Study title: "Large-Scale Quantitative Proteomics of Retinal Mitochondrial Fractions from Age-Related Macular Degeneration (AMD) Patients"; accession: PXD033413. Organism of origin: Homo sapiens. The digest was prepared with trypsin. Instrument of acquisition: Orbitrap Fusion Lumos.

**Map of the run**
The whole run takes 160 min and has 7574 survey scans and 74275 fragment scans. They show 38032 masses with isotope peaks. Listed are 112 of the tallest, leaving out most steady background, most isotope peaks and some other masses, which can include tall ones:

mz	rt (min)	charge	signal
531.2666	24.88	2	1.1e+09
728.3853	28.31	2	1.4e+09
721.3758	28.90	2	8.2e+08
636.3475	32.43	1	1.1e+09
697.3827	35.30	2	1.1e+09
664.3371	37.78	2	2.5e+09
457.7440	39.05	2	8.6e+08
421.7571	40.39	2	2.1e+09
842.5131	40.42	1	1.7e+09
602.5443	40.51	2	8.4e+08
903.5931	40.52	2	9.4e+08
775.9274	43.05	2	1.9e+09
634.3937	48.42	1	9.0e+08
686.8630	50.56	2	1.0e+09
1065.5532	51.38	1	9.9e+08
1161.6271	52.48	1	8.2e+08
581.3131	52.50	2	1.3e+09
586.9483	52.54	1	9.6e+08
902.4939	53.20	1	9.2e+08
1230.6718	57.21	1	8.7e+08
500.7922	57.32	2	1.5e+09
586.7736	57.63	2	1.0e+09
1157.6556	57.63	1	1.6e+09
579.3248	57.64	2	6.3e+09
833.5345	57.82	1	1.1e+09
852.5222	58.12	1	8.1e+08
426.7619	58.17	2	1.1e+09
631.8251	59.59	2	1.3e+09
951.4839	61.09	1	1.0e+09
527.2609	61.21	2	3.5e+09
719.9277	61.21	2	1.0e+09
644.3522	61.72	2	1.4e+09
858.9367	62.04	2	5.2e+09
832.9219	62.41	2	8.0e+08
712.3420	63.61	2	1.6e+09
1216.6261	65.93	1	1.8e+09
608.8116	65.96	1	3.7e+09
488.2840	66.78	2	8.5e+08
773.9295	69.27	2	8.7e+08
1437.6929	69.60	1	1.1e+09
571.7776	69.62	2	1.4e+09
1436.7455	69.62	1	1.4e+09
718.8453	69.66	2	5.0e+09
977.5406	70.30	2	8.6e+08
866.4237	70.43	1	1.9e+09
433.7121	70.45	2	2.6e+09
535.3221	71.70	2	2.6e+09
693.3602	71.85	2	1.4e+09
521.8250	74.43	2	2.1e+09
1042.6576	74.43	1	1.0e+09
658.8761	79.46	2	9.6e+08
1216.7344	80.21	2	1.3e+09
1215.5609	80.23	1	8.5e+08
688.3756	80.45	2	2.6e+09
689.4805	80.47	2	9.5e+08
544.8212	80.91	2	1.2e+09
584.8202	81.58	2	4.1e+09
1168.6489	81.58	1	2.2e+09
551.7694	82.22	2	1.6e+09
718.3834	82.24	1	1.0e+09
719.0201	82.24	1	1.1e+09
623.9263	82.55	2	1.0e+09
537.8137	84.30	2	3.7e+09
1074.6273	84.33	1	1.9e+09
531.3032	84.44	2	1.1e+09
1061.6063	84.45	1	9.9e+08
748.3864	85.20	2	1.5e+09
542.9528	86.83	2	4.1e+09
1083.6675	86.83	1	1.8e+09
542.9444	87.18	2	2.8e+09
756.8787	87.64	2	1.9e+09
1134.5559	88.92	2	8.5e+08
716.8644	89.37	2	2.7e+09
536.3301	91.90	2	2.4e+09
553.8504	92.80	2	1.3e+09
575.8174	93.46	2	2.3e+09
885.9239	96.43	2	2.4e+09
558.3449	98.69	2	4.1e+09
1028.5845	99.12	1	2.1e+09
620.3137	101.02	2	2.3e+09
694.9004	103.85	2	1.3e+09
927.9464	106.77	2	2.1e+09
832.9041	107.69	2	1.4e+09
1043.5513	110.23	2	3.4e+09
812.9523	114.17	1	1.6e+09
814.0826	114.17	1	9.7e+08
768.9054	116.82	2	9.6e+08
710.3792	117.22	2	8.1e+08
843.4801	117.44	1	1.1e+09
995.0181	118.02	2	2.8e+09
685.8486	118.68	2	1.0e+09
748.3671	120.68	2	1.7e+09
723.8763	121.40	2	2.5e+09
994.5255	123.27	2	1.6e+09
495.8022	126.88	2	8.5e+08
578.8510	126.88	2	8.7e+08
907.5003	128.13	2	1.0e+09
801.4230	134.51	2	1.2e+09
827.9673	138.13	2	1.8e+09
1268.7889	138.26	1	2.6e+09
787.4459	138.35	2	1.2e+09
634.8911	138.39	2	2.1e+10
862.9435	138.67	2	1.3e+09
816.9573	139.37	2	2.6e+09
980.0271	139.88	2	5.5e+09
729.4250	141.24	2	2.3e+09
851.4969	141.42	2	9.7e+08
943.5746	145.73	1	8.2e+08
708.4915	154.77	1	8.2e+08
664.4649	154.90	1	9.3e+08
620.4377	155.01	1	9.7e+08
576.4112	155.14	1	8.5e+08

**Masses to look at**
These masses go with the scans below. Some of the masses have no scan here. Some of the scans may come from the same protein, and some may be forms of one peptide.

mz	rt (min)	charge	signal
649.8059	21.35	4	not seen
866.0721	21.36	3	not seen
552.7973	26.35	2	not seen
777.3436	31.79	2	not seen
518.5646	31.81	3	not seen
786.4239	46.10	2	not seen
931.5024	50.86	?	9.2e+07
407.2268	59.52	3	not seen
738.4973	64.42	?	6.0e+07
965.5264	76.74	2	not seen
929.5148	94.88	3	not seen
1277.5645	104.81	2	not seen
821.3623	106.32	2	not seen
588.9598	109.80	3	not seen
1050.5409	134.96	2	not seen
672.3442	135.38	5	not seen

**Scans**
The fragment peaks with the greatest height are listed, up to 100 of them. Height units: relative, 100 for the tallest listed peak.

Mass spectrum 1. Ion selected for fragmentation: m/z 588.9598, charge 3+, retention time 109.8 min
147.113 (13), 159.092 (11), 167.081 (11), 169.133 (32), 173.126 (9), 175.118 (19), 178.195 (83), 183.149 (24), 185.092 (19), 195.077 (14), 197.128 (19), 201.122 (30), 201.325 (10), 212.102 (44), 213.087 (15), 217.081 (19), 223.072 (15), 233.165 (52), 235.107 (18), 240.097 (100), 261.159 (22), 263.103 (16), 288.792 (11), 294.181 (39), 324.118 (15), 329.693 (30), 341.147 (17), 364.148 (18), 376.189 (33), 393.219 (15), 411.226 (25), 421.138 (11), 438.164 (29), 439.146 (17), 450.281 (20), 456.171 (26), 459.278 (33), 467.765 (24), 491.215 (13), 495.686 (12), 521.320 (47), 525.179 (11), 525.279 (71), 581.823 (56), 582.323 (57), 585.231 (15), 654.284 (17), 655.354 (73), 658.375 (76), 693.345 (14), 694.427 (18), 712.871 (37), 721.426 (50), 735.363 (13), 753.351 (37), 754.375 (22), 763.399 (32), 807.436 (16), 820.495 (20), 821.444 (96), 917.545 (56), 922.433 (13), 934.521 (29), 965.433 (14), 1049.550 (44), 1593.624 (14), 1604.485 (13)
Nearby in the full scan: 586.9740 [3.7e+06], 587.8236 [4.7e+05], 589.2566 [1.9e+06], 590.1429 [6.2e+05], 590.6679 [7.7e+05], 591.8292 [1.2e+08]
Proposed peptides:
- (-17.03)-QQTDFLDIYHAFRK (firm)
Protein: LETM1 domain-containing protein 1 (LETMD1, Q6P1Q0)
Peak annotations: 147.11: y(1)+ | 212.10: a(2)+ | 217.08: internal TD | 223.07: b(2)-NH3+ | 235.11: internal DF-CO | 240.10: b(2)+ | 261.16: y(4)++ | 263.10: internal DF | 324.12: b(3)-NH3+ | 329.69: y(5)++ | 341.15: b(3)+ | 364.15: internal TDF | 376.19: internal DFL | 411.23: y(6)++ | 438.16: b(4)-H2O+ | 439.15: b(4)-NH3+ | 450.28: y(3)+ | 456.17: b(4)+ | 467.77: y(7)++ | 491.22: internal DFLD | 521.32: y(4)+ | 525.28: y(8)++ | 581.82: y(9)++ | 582.32: y(9)++ isotope | 585.23: b(5)-H2O+ | 655.35: y(10)++ | 658.38: y(5)+ | 712.87: y(11)++ | 754.38: y(12)-H2O++ | 763.40: y(12)++ | 821.44: y(6)+ | 934.52: y(7)+ | 1049.55: y(8)+

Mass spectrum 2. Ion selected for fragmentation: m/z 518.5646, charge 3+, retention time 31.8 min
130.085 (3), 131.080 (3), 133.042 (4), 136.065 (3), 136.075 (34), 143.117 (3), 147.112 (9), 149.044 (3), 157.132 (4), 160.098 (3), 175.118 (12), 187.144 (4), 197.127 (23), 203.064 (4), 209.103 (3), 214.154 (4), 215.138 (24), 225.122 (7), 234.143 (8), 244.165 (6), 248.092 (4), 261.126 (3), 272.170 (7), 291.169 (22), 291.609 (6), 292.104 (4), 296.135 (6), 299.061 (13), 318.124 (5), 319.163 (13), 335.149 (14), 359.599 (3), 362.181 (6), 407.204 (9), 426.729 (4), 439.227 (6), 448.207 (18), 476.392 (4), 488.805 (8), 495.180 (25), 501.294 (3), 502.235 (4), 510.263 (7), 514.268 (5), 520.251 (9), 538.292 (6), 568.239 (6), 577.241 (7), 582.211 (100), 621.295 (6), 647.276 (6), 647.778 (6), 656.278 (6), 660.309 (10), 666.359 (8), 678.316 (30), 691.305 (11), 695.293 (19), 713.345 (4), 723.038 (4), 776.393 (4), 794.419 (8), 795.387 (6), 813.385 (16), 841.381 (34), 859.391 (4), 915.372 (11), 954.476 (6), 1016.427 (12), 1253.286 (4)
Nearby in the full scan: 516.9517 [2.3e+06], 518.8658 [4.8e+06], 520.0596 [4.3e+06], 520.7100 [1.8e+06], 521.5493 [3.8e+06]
Proposed peptides:
- ELSAHTGYLSC(+57.02)C(+57.02)R (firm)
Protein: Guanine nucleotide-binding protein G(I)/G(S)/G(T) subunit beta-3 (GNB3, P16520)
Peak annotations: 133.04: immonium C(cam) | 136.08: immonium Y | 175.12: y(1)+ | 209.10: internal AH | 215.14: a(2)+ | 225.12: b(2)-H2O+ | 248.09: y(3)++ | 291.61: y(4)++ | 296.14: internal SAH | 318.12: y(2)-NH3+ | 335.15: y(2)+ | 495.18: y(3)+ | 520.25: b(5)-H2O+ | 568.24: y(9)-H2O++ | 577.24: y(9)++ | 582.21: y(4)+ | 621.30: b(6)-H2O+ | 647.28: y(11)-H2O++ | 647.78: y(11)-H2O++ isotope | 656.28: y(11)++ | 678.32: b(7)-H2O+ | 695.29: y(5)+ | 841.38: b(8)-H2O+ | 859.39: b(8)+ | 915.37: y(7)+ | 954.48: b(9)-H2O+ | 1016.43: y(8)+

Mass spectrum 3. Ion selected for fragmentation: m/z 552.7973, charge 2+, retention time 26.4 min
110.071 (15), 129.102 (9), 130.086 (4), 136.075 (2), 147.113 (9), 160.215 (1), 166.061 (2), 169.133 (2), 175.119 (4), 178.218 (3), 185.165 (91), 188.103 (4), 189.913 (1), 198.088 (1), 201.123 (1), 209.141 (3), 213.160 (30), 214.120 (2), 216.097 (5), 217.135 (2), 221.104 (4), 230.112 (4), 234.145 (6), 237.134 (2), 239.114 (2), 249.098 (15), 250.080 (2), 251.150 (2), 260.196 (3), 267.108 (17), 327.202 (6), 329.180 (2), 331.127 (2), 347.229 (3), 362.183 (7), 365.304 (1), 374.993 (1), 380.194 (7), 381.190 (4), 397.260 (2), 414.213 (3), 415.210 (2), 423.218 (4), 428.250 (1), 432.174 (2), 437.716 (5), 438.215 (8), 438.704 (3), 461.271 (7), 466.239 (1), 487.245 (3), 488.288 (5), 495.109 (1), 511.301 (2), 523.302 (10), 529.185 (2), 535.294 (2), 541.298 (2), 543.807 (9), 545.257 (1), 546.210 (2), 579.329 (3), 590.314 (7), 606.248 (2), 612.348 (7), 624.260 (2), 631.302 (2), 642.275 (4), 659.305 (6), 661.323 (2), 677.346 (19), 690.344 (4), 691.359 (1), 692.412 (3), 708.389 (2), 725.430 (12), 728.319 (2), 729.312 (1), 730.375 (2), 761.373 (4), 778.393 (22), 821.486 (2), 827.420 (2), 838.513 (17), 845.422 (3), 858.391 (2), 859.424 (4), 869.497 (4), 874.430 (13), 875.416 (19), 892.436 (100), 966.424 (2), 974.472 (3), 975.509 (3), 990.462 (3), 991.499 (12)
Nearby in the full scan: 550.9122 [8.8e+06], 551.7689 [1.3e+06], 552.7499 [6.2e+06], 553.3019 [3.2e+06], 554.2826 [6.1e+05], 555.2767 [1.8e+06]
Proposed peptides:
- LVNTSENLSK (firm)
Protein: Vesicle transport through interaction with t-SNAREs homolog 1B (VTI1B, Q9UEU0)
Peak annotations: 129.10: y(1)-H2O+ | 130.09: y(1)-NH3+ | 147.11: y(1)+ | 185.17: a(2)+ | 188.10: internal NT-CO | 198.09: internal NT-H2O | 201.12: internal LS | 213.16: b(2)+ | 214.12: internal VN | 216.10: internal NT | 234.15: y(2)+ | 327.20: b(3)+ | 331.13: internal SEN | 347.23: y(3)+ | 381.19: y(7)-NH3++ | 428.25: b(4)+ | 432.17: internal NTSE | 437.72: y(8)-H2O++ | 461.27: y(4)+ | 487.25: y(9)-H2O++ | 590.31: y(5)+ | 677.35: y(6)+ | 761.37: y(7)-NH3+ | 778.39: y(7)+ | 874.43: y(8)-H2O+ | 875.42: y(8)-NH3+ | 892.44: y(8)+ | 974.47: y(9)-NH3+ | 991.50: y(9)+

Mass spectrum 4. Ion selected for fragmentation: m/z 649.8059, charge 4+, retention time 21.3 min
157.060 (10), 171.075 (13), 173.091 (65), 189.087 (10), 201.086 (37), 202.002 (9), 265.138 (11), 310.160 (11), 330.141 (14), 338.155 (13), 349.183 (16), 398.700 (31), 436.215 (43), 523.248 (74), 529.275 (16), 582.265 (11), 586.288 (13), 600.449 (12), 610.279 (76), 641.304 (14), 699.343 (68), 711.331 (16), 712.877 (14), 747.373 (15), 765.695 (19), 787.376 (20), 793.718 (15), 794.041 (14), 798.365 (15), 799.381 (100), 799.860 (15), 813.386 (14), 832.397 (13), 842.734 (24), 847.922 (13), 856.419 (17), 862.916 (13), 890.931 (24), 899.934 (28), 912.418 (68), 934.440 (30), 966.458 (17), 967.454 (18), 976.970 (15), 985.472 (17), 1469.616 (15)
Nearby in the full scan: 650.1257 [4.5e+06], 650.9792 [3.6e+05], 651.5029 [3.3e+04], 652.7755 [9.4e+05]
Proposed peptides:
- AETGNTAKPTRPPSESSSSTSSSSSR (good)
Protein: Neuron navigator 3 (NAV3, Q8IVL0)
Peak annotations: 171.08: internal ST-H2O | 173.09: a(2)+ | 189.09: internal ST | 201.09: b(2)+ | 349.18: y(3)+ | 436.22: y(4)+ | 523.25: y(5)+ | 610.28: y(6)+ | 711.33: y(7)+ | 765.70: y(23)+++ | 798.37: y(8)+ | 799.38: y(24)+++ | 813.39: y(16)++ | 856.42: b(17)++ | 890.93: b(18)-H2O++ | 899.93: b(18)++ | 912.42: y(18)++ | 934.44: b(19)-H2O++ | 967.45: y(19)-H2O++ | 985.47: b(20)-NH3++ | 1469.62: y(15)+

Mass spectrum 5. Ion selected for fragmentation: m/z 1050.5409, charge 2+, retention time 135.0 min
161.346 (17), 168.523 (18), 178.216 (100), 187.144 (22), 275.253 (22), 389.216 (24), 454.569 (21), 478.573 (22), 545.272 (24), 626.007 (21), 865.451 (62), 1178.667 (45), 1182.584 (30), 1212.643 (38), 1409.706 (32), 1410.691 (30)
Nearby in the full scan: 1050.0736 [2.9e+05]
Proposed peptides:
- TLGSAFLNIMWPHEIANGK with an M+1 precursor (tentative)
Protein: Integrin alpha-7 (ITGA7, Q13683), if the peptide is right
Peak annotations: 187.14: a(2)+ | 389.22: y(4)+ | 865.45: y(8)+ | 1182.58: y(10)+ | 1409.71: y(12)+

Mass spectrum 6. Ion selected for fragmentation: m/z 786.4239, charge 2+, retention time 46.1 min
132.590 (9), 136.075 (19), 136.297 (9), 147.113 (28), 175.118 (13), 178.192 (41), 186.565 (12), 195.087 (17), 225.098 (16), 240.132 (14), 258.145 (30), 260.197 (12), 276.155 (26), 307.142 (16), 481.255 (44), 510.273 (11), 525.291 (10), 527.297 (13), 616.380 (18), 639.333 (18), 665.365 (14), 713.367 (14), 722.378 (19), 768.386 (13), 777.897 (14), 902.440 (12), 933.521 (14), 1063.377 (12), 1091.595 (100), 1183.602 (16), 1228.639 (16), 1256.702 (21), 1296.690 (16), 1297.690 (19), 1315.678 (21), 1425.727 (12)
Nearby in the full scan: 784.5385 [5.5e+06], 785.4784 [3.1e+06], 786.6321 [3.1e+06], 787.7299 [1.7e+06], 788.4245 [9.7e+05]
Proposed peptides:
- KQSHPEIISYLEK (firm)
Protein: LETM1 domain-containing protein 1 (LETMD1, Q6P1Q0)
Peak annotations: 136.08: immonium Y | 147.11: y(1)+ | 225.10: internal SH | 240.13: b(2)-NH3+ | 258.15: y(2)-H2O+ | 276.16: y(2)+ | 481.26: b(4)+ | 639.33: y(5)+ | 713.37: b(12)++ | 722.38: y(12)++ | 777.90: prec-NH3++ | 933.52: b(8)+ | 1091.60: y(9)+ | 1183.60: b(10)+ | 1228.64: y(10)+ | 1296.69: b(11)+ | 1297.69: y(11)-H2O+ | 1315.68: y(11)+ | 1425.73: b(12)+

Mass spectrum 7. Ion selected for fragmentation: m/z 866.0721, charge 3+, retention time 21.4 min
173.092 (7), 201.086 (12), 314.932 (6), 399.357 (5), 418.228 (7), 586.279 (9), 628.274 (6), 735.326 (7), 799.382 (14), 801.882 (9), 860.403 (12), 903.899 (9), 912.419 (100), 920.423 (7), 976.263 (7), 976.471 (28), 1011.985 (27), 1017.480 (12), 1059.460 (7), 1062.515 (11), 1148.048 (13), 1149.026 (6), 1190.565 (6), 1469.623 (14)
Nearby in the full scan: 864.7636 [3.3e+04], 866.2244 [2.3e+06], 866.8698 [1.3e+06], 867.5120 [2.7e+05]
The same neutral mass as scan 4, in a different charge state and at about the same time. Shared peaks include scan 4's b(2)+, y(15)+, y(18)++ and y(24)+++.
Proposed peptides:
- AETGNTAKPTRPPSESSSSTSSSSSR (good)
Protein: Neuron navigator 3 (NAV3, Q8IVL0)
Peak annotations: 173.09: a(2)+ | 201.09: b(2)+ | 735.33: y(15)++ | 799.38: y(24)+++ | 860.40: prec-NH3+++ | 903.90: y(18)-NH3++ | 912.42: y(18)++ | 976.47: y(19)++ | 1011.99: y(20)++ | 1059.46: y(11)+ | 1062.52: y(21)++ | 1148.05: y(23)++ | 1469.62: y(15)+

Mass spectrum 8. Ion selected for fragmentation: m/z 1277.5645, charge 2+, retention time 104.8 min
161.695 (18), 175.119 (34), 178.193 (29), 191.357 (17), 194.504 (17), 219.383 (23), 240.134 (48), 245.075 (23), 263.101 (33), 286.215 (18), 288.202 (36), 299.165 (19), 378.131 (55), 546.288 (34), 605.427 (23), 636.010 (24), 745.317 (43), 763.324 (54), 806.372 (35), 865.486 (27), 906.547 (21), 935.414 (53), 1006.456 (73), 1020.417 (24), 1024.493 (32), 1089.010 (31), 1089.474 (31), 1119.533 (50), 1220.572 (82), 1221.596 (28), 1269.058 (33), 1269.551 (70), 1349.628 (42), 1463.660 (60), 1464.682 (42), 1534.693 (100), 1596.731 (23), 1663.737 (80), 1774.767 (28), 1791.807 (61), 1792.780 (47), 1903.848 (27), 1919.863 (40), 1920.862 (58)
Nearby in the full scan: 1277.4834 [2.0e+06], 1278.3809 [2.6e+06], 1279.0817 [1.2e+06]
Proposed peptides:
- DFDEKQQEANETLAEMEEELR (firm)
Protein: Vesicle transport through interaction with t-SNAREs homolog 1B (VTI1B, Q9UEU0)
Peak annotations: 175.12: y(1)+ | 245.08: internal DE | 263.10: b(2)+ | 288.20: y(2)+ | 378.13: b(3)+ | 546.29: y(4)+ | 745.32: b(6)-H2O+ | 763.32: b(6)+ | 806.37: y(6)+ | 935.41: y(7)+ | 1006.46: y(8)+ | 1020.42: b(8)+ | 1024.49: y(17)++ | 1089.01: y(18)++ | 1119.53: y(9)+ | 1220.57: y(10)+ | 1269.06: prec-NH3++ | 1269.55: prec-NH3++ isotope | 1349.63: y(11)+ | 1463.66: y(12)+ | 1534.69: y(13)+ | 1663.74: y(14)+ | 1774.77: y(15)-NH3+ | 1791.81: y(15)+ | 1919.86: y(16)+ | 1920.86: y(16)+ isotope

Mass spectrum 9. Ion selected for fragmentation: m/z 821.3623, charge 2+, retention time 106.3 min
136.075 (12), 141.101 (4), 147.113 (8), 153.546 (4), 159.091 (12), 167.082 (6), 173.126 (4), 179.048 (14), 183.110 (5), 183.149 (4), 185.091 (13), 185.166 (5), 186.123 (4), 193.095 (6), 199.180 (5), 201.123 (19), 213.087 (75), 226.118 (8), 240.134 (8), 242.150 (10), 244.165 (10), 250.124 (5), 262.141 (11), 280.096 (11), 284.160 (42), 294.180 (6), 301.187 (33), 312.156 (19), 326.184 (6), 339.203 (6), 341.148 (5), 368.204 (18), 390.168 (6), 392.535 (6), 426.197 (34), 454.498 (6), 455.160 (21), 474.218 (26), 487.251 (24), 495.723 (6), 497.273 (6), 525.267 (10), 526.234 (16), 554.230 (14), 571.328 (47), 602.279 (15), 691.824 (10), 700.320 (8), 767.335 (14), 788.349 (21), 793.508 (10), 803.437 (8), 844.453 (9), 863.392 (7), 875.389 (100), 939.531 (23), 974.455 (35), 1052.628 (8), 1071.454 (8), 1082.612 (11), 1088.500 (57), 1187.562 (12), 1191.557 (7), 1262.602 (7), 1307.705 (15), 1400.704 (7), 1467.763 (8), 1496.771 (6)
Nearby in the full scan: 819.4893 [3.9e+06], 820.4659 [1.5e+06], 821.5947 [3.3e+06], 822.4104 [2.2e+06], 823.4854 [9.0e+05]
Proposed peptides:
- (-17.03)-QMPDVNVSWDGEGPK (firm)
Protein: Pyruvate dehydrogenase protein X component, mitochondrial (PDHX, O00330)
Peak annotations: 147.11: y(1)+ | 159.09: immonium W | 185.09: internal PD-CO | 213.09: internal PD | 244.17: y(2)+ | 284.16: y(3)-NH3+ | 301.19: y(3)+ | 312.16: internal PDV | 341.15: internal GEGP | 426.20: internal PDVN | 455.16: b(4)+ | 487.25: y(5)+ | 525.27: internal PDVNV | 526.23: a(5)+ | 554.23: b(5)+ | 602.28: y(6)+ | 691.82: y(13)-NH3++ | 700.32: y(13)++ | 767.34: b(7)+ | 788.35: y(7)+ | 875.39: y(8)+ | 974.46: y(9)+ | 1088.50: y(10)+ | 1187.56: y(11)+

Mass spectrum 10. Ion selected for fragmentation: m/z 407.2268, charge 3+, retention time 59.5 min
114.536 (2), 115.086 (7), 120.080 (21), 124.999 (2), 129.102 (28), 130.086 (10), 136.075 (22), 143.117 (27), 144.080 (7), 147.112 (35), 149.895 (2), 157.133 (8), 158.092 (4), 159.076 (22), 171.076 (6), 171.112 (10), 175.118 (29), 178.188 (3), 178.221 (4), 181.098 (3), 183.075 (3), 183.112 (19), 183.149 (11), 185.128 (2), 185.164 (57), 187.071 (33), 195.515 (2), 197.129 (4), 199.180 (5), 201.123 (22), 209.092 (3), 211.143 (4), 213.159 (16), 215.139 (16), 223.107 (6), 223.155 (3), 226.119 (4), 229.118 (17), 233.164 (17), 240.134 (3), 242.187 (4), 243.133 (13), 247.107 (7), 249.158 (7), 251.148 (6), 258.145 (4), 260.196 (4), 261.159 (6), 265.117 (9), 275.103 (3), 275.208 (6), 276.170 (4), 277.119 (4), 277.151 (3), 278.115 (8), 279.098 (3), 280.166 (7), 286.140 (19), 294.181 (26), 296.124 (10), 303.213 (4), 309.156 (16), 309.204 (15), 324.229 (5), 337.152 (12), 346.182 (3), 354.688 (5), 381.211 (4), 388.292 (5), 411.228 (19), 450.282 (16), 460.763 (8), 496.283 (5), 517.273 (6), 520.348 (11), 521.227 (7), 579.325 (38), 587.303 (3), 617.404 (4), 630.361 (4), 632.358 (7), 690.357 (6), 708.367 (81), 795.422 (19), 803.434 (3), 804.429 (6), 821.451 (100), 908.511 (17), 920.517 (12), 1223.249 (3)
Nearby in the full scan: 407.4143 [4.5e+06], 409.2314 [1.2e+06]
Proposed peptides:
- LDAVLEEFKR (firm)
Protein: Metal transporter CNNM3 (CNNM3, Q8NE01)
Peak annotations: 120.08: immonium F | 158.09: y(1)-NH3+ | 175.12: y(1)+ | 201.12: a(2)+ | 229.12: b(2)+ | 286.14: internal DAV | 303.21: y(2)+ | 354.69: y(5)++ | 381.21: b(4)-H2O+ | 411.23: y(6)++ | 450.28: y(3)+ | 460.76: y(7)++ | 496.28: y(8)++ | 579.33: y(4)+ | 690.36: y(5)-H2O+ | 708.37: y(5)+ | 803.43: y(6)-H2O+ | 804.43: y(6)-NH3+ | 821.45: y(6)+ | 920.52: y(7)+

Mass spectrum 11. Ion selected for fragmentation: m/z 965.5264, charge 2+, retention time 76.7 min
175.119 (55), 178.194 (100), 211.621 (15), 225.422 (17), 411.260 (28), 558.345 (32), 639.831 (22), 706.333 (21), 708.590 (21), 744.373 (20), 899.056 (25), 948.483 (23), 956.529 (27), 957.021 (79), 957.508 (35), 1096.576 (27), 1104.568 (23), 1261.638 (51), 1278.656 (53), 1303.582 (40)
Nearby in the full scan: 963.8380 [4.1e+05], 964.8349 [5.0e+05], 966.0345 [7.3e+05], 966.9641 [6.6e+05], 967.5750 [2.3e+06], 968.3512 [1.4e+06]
Proposed peptides:
- SPLLQLPHIEEDNLRR (good)
Protein: Translocation protein SEC63 homolog (SEC63, Q9UGP8)
Peak annotations: 175.12: y(1)+ | 411.26: b(4)+ | 558.35: y(4)+ | 639.83: y(10)++ | 956.53: prec-H2O++ | 957.02: prec-NH3++ | 1261.64: y(10)-NH3+ | 1278.66: y(10)+

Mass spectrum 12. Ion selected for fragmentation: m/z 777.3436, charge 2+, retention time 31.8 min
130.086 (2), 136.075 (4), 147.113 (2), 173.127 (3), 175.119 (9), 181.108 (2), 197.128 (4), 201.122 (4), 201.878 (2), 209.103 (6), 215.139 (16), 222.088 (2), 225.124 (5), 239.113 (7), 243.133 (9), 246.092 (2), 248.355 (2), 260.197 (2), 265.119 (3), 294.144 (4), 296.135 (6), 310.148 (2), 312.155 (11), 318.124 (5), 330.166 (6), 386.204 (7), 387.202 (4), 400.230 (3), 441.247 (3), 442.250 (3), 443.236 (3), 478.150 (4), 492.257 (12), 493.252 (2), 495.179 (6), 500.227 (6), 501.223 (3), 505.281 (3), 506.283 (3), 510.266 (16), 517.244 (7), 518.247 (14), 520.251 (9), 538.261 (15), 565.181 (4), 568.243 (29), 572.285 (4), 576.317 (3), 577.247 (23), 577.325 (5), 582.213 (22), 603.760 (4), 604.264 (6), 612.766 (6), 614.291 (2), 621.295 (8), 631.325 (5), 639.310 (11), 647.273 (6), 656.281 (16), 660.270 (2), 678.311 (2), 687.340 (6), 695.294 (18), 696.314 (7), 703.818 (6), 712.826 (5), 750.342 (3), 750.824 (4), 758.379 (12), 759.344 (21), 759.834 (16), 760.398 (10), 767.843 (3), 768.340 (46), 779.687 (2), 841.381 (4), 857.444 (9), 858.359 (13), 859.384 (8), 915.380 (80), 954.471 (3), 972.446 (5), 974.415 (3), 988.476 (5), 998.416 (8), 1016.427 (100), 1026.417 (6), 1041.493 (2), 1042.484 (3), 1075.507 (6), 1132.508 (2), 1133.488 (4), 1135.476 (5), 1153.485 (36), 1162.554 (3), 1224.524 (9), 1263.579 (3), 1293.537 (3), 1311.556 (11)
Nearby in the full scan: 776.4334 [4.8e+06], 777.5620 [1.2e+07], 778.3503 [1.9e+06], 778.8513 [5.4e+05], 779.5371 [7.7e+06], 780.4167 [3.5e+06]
The same neutral mass as scan 2, in a different charge state and at about the same time. Recurring here: that scan's y(1)+, y(3)+, y(4)+, y(5)+, y(7)+, y(8)+, y(9)++ and y(11)++.
Proposed peptides:
- ELSAHTGYLSC(+57.02)C(+57.02)R (firm)
Protein: Guanine nucleotide-binding protein G(I)/G(S)/G(T) subunit beta-3 (GNB3, P16520)
Peak annotations: 136.08: immonium Y | 173.13: internal LS-CO | 175.12: y(1)+ | 181.11: internal AH-CO | 201.12: internal LS | 209.10: internal AH | 215.14: a(2)+ | 225.12: b(2)-H2O+ | 239.11: internal HT | 243.13: b(2)+ | 296.14: internal SAH | 312.16: b(3)-H2O+ | 318.12: y(2)-NH3+ | 330.17: b(3)+ | 478.15: y(3)-NH3+ | 495.18: y(3)+ | 510.27: a(5)+ | 520.25: b(5)-H2O+ | 538.26: b(5)+ | 565.18: y(4)-NH3+ | 568.24: y(9)-H2O++ | 577.25: y(9)++ | 582.21: y(4)+ | 603.76: y(10)-H2O++ | 604.26: y(10)-H2O++ isotope | 612.77: y(10)++ | 621.30: b(6)-H2O+ | 639.31: b(6)+ | 647.27: y(11)-H2O++ | 656.28: y(11)++ | 695.29: y(5)+ | 703.82: y(12)-H2O++ | 712.83: y(12)++ | 768.34: prec-H2O++ | 841.38: b(8)-H2O+ | 858.36: y(6)+ | 915.38: y(7)+ | 954.47: b(9)-H2O+ | 998.42: y(8)-H2O+ | 1016.43: y(8)+ | 1041.49: b(10)-H2O+ | 1135.48: y(9)-H2O+ | 1153.49: y(9)+ | 1224.52: y(10)+ | 1293.54: y(11)-H2O+ | 1311.56: y(11)+

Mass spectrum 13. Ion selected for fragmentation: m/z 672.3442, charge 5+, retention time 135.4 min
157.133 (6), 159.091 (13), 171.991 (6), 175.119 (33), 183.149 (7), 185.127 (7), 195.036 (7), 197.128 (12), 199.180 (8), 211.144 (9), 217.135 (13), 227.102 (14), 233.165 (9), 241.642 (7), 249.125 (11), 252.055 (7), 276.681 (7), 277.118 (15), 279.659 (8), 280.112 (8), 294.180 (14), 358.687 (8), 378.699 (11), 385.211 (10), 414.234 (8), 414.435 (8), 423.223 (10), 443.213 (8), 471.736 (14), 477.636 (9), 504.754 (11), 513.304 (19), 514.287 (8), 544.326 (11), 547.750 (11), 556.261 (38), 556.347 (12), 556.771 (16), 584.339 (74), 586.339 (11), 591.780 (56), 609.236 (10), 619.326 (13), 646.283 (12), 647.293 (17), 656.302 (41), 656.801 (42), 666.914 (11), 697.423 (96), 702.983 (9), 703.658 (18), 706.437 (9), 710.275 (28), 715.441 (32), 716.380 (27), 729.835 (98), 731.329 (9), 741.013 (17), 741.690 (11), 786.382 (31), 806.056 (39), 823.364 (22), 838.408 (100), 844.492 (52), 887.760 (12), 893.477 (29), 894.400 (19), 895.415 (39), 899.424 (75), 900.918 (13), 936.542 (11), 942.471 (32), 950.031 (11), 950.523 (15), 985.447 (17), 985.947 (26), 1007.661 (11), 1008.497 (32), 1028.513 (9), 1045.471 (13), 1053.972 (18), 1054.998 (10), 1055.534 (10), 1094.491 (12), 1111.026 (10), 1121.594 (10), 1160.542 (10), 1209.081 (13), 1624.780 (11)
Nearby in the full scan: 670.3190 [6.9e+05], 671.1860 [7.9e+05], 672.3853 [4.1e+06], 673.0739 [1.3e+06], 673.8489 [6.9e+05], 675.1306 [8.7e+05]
Proposed peptides: no reliable match
Seems to contain ions of: VAHMMPDILLALTDDM(+15.99)GR [z=3] - 175.12: y(1)+ | 710.28: y(6)+ | 823.36: y(7)+ | 894.40: y(8)+ | 895.42: b(8)+ | 1008.50: b(9)+

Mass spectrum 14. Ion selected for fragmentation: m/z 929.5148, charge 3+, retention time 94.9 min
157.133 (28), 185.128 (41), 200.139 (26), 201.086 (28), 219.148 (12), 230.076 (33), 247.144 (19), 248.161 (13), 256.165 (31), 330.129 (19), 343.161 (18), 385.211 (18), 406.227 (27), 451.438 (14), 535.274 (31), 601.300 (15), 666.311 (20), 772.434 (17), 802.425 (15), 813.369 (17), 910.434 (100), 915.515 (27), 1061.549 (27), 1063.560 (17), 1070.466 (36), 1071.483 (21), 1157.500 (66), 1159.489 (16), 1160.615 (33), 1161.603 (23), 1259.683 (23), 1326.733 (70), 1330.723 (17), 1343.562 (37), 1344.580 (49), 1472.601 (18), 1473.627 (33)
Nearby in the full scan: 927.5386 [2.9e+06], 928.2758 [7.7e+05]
Proposed peptides:
- VFIYHGSSLGVVAKPSQVLEGEAVGIK with an M+2 precursor (good)
Protein: Integrin alpha-7 (ITGA7, Q13683)
Peak annotations: 219.15: a(2)+ | 247.14: b(2)+ | 256.17: internal GVV | 802.43: y(8)+ | 915.52: y(9)+ | 1061.55: b(10)+ | 1160.62: b(11)+ | 1259.68: b(12)+ | 1326.73: y(13)+ | 1330.72: b(13)+

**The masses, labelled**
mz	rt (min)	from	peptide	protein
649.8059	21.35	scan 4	AETGNTAKPTRPPSESSSSTSSSSSR	NAV3
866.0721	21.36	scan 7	AETGNTAKPTRPPSESSSSTSSSSSR	NAV3
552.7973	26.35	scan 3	LVNTSENLSK	VTI1B
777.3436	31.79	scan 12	ELSAHTGYLSC(+57.02)C(+57.02)R	GNB3
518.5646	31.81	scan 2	ELSAHTGYLSC(+57.02)C(+57.02)R	GNB3
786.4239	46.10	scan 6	KQSHPEIISYLEK	LETMD1
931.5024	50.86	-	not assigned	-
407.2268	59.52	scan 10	LDAVLEEFKR	CNNM3
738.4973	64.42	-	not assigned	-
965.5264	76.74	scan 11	SPLLQLPHIEEDNLRR	SEC63
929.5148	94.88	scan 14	VFIYHGSSLGVVAKPSQVLEGEAVGIK with an M+2 precursor	ITGA7
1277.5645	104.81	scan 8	DFDEKQQEANETLAEMEEELR	VTI1B
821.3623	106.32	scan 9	(-17.03)-QMPDVNVSWDGEGPK	PDHX
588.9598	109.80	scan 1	(-17.03)-QQTDFLDIYHAFRK	LETMD1
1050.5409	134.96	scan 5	TLGSAFLNIMWPHEIANGK with an M+1 precursor (uncertain)	ITGA7, if the peptide is right
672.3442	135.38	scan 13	not assigned	-

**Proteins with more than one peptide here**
- Scans 1 and 6: 2 peptides of LETM1 domain-containing protein 1 (LETMD1, Q6P1Q0). These scans cover residues 175-200 of its 360 residues.
- Scans 3 and 8: 2 peptides of Vesicle transport through interaction with t-SNAREs homolog 1B (VTI1B, Q9UEU0). These scans cover residues 47-67 and 181-190 of its 232 residues.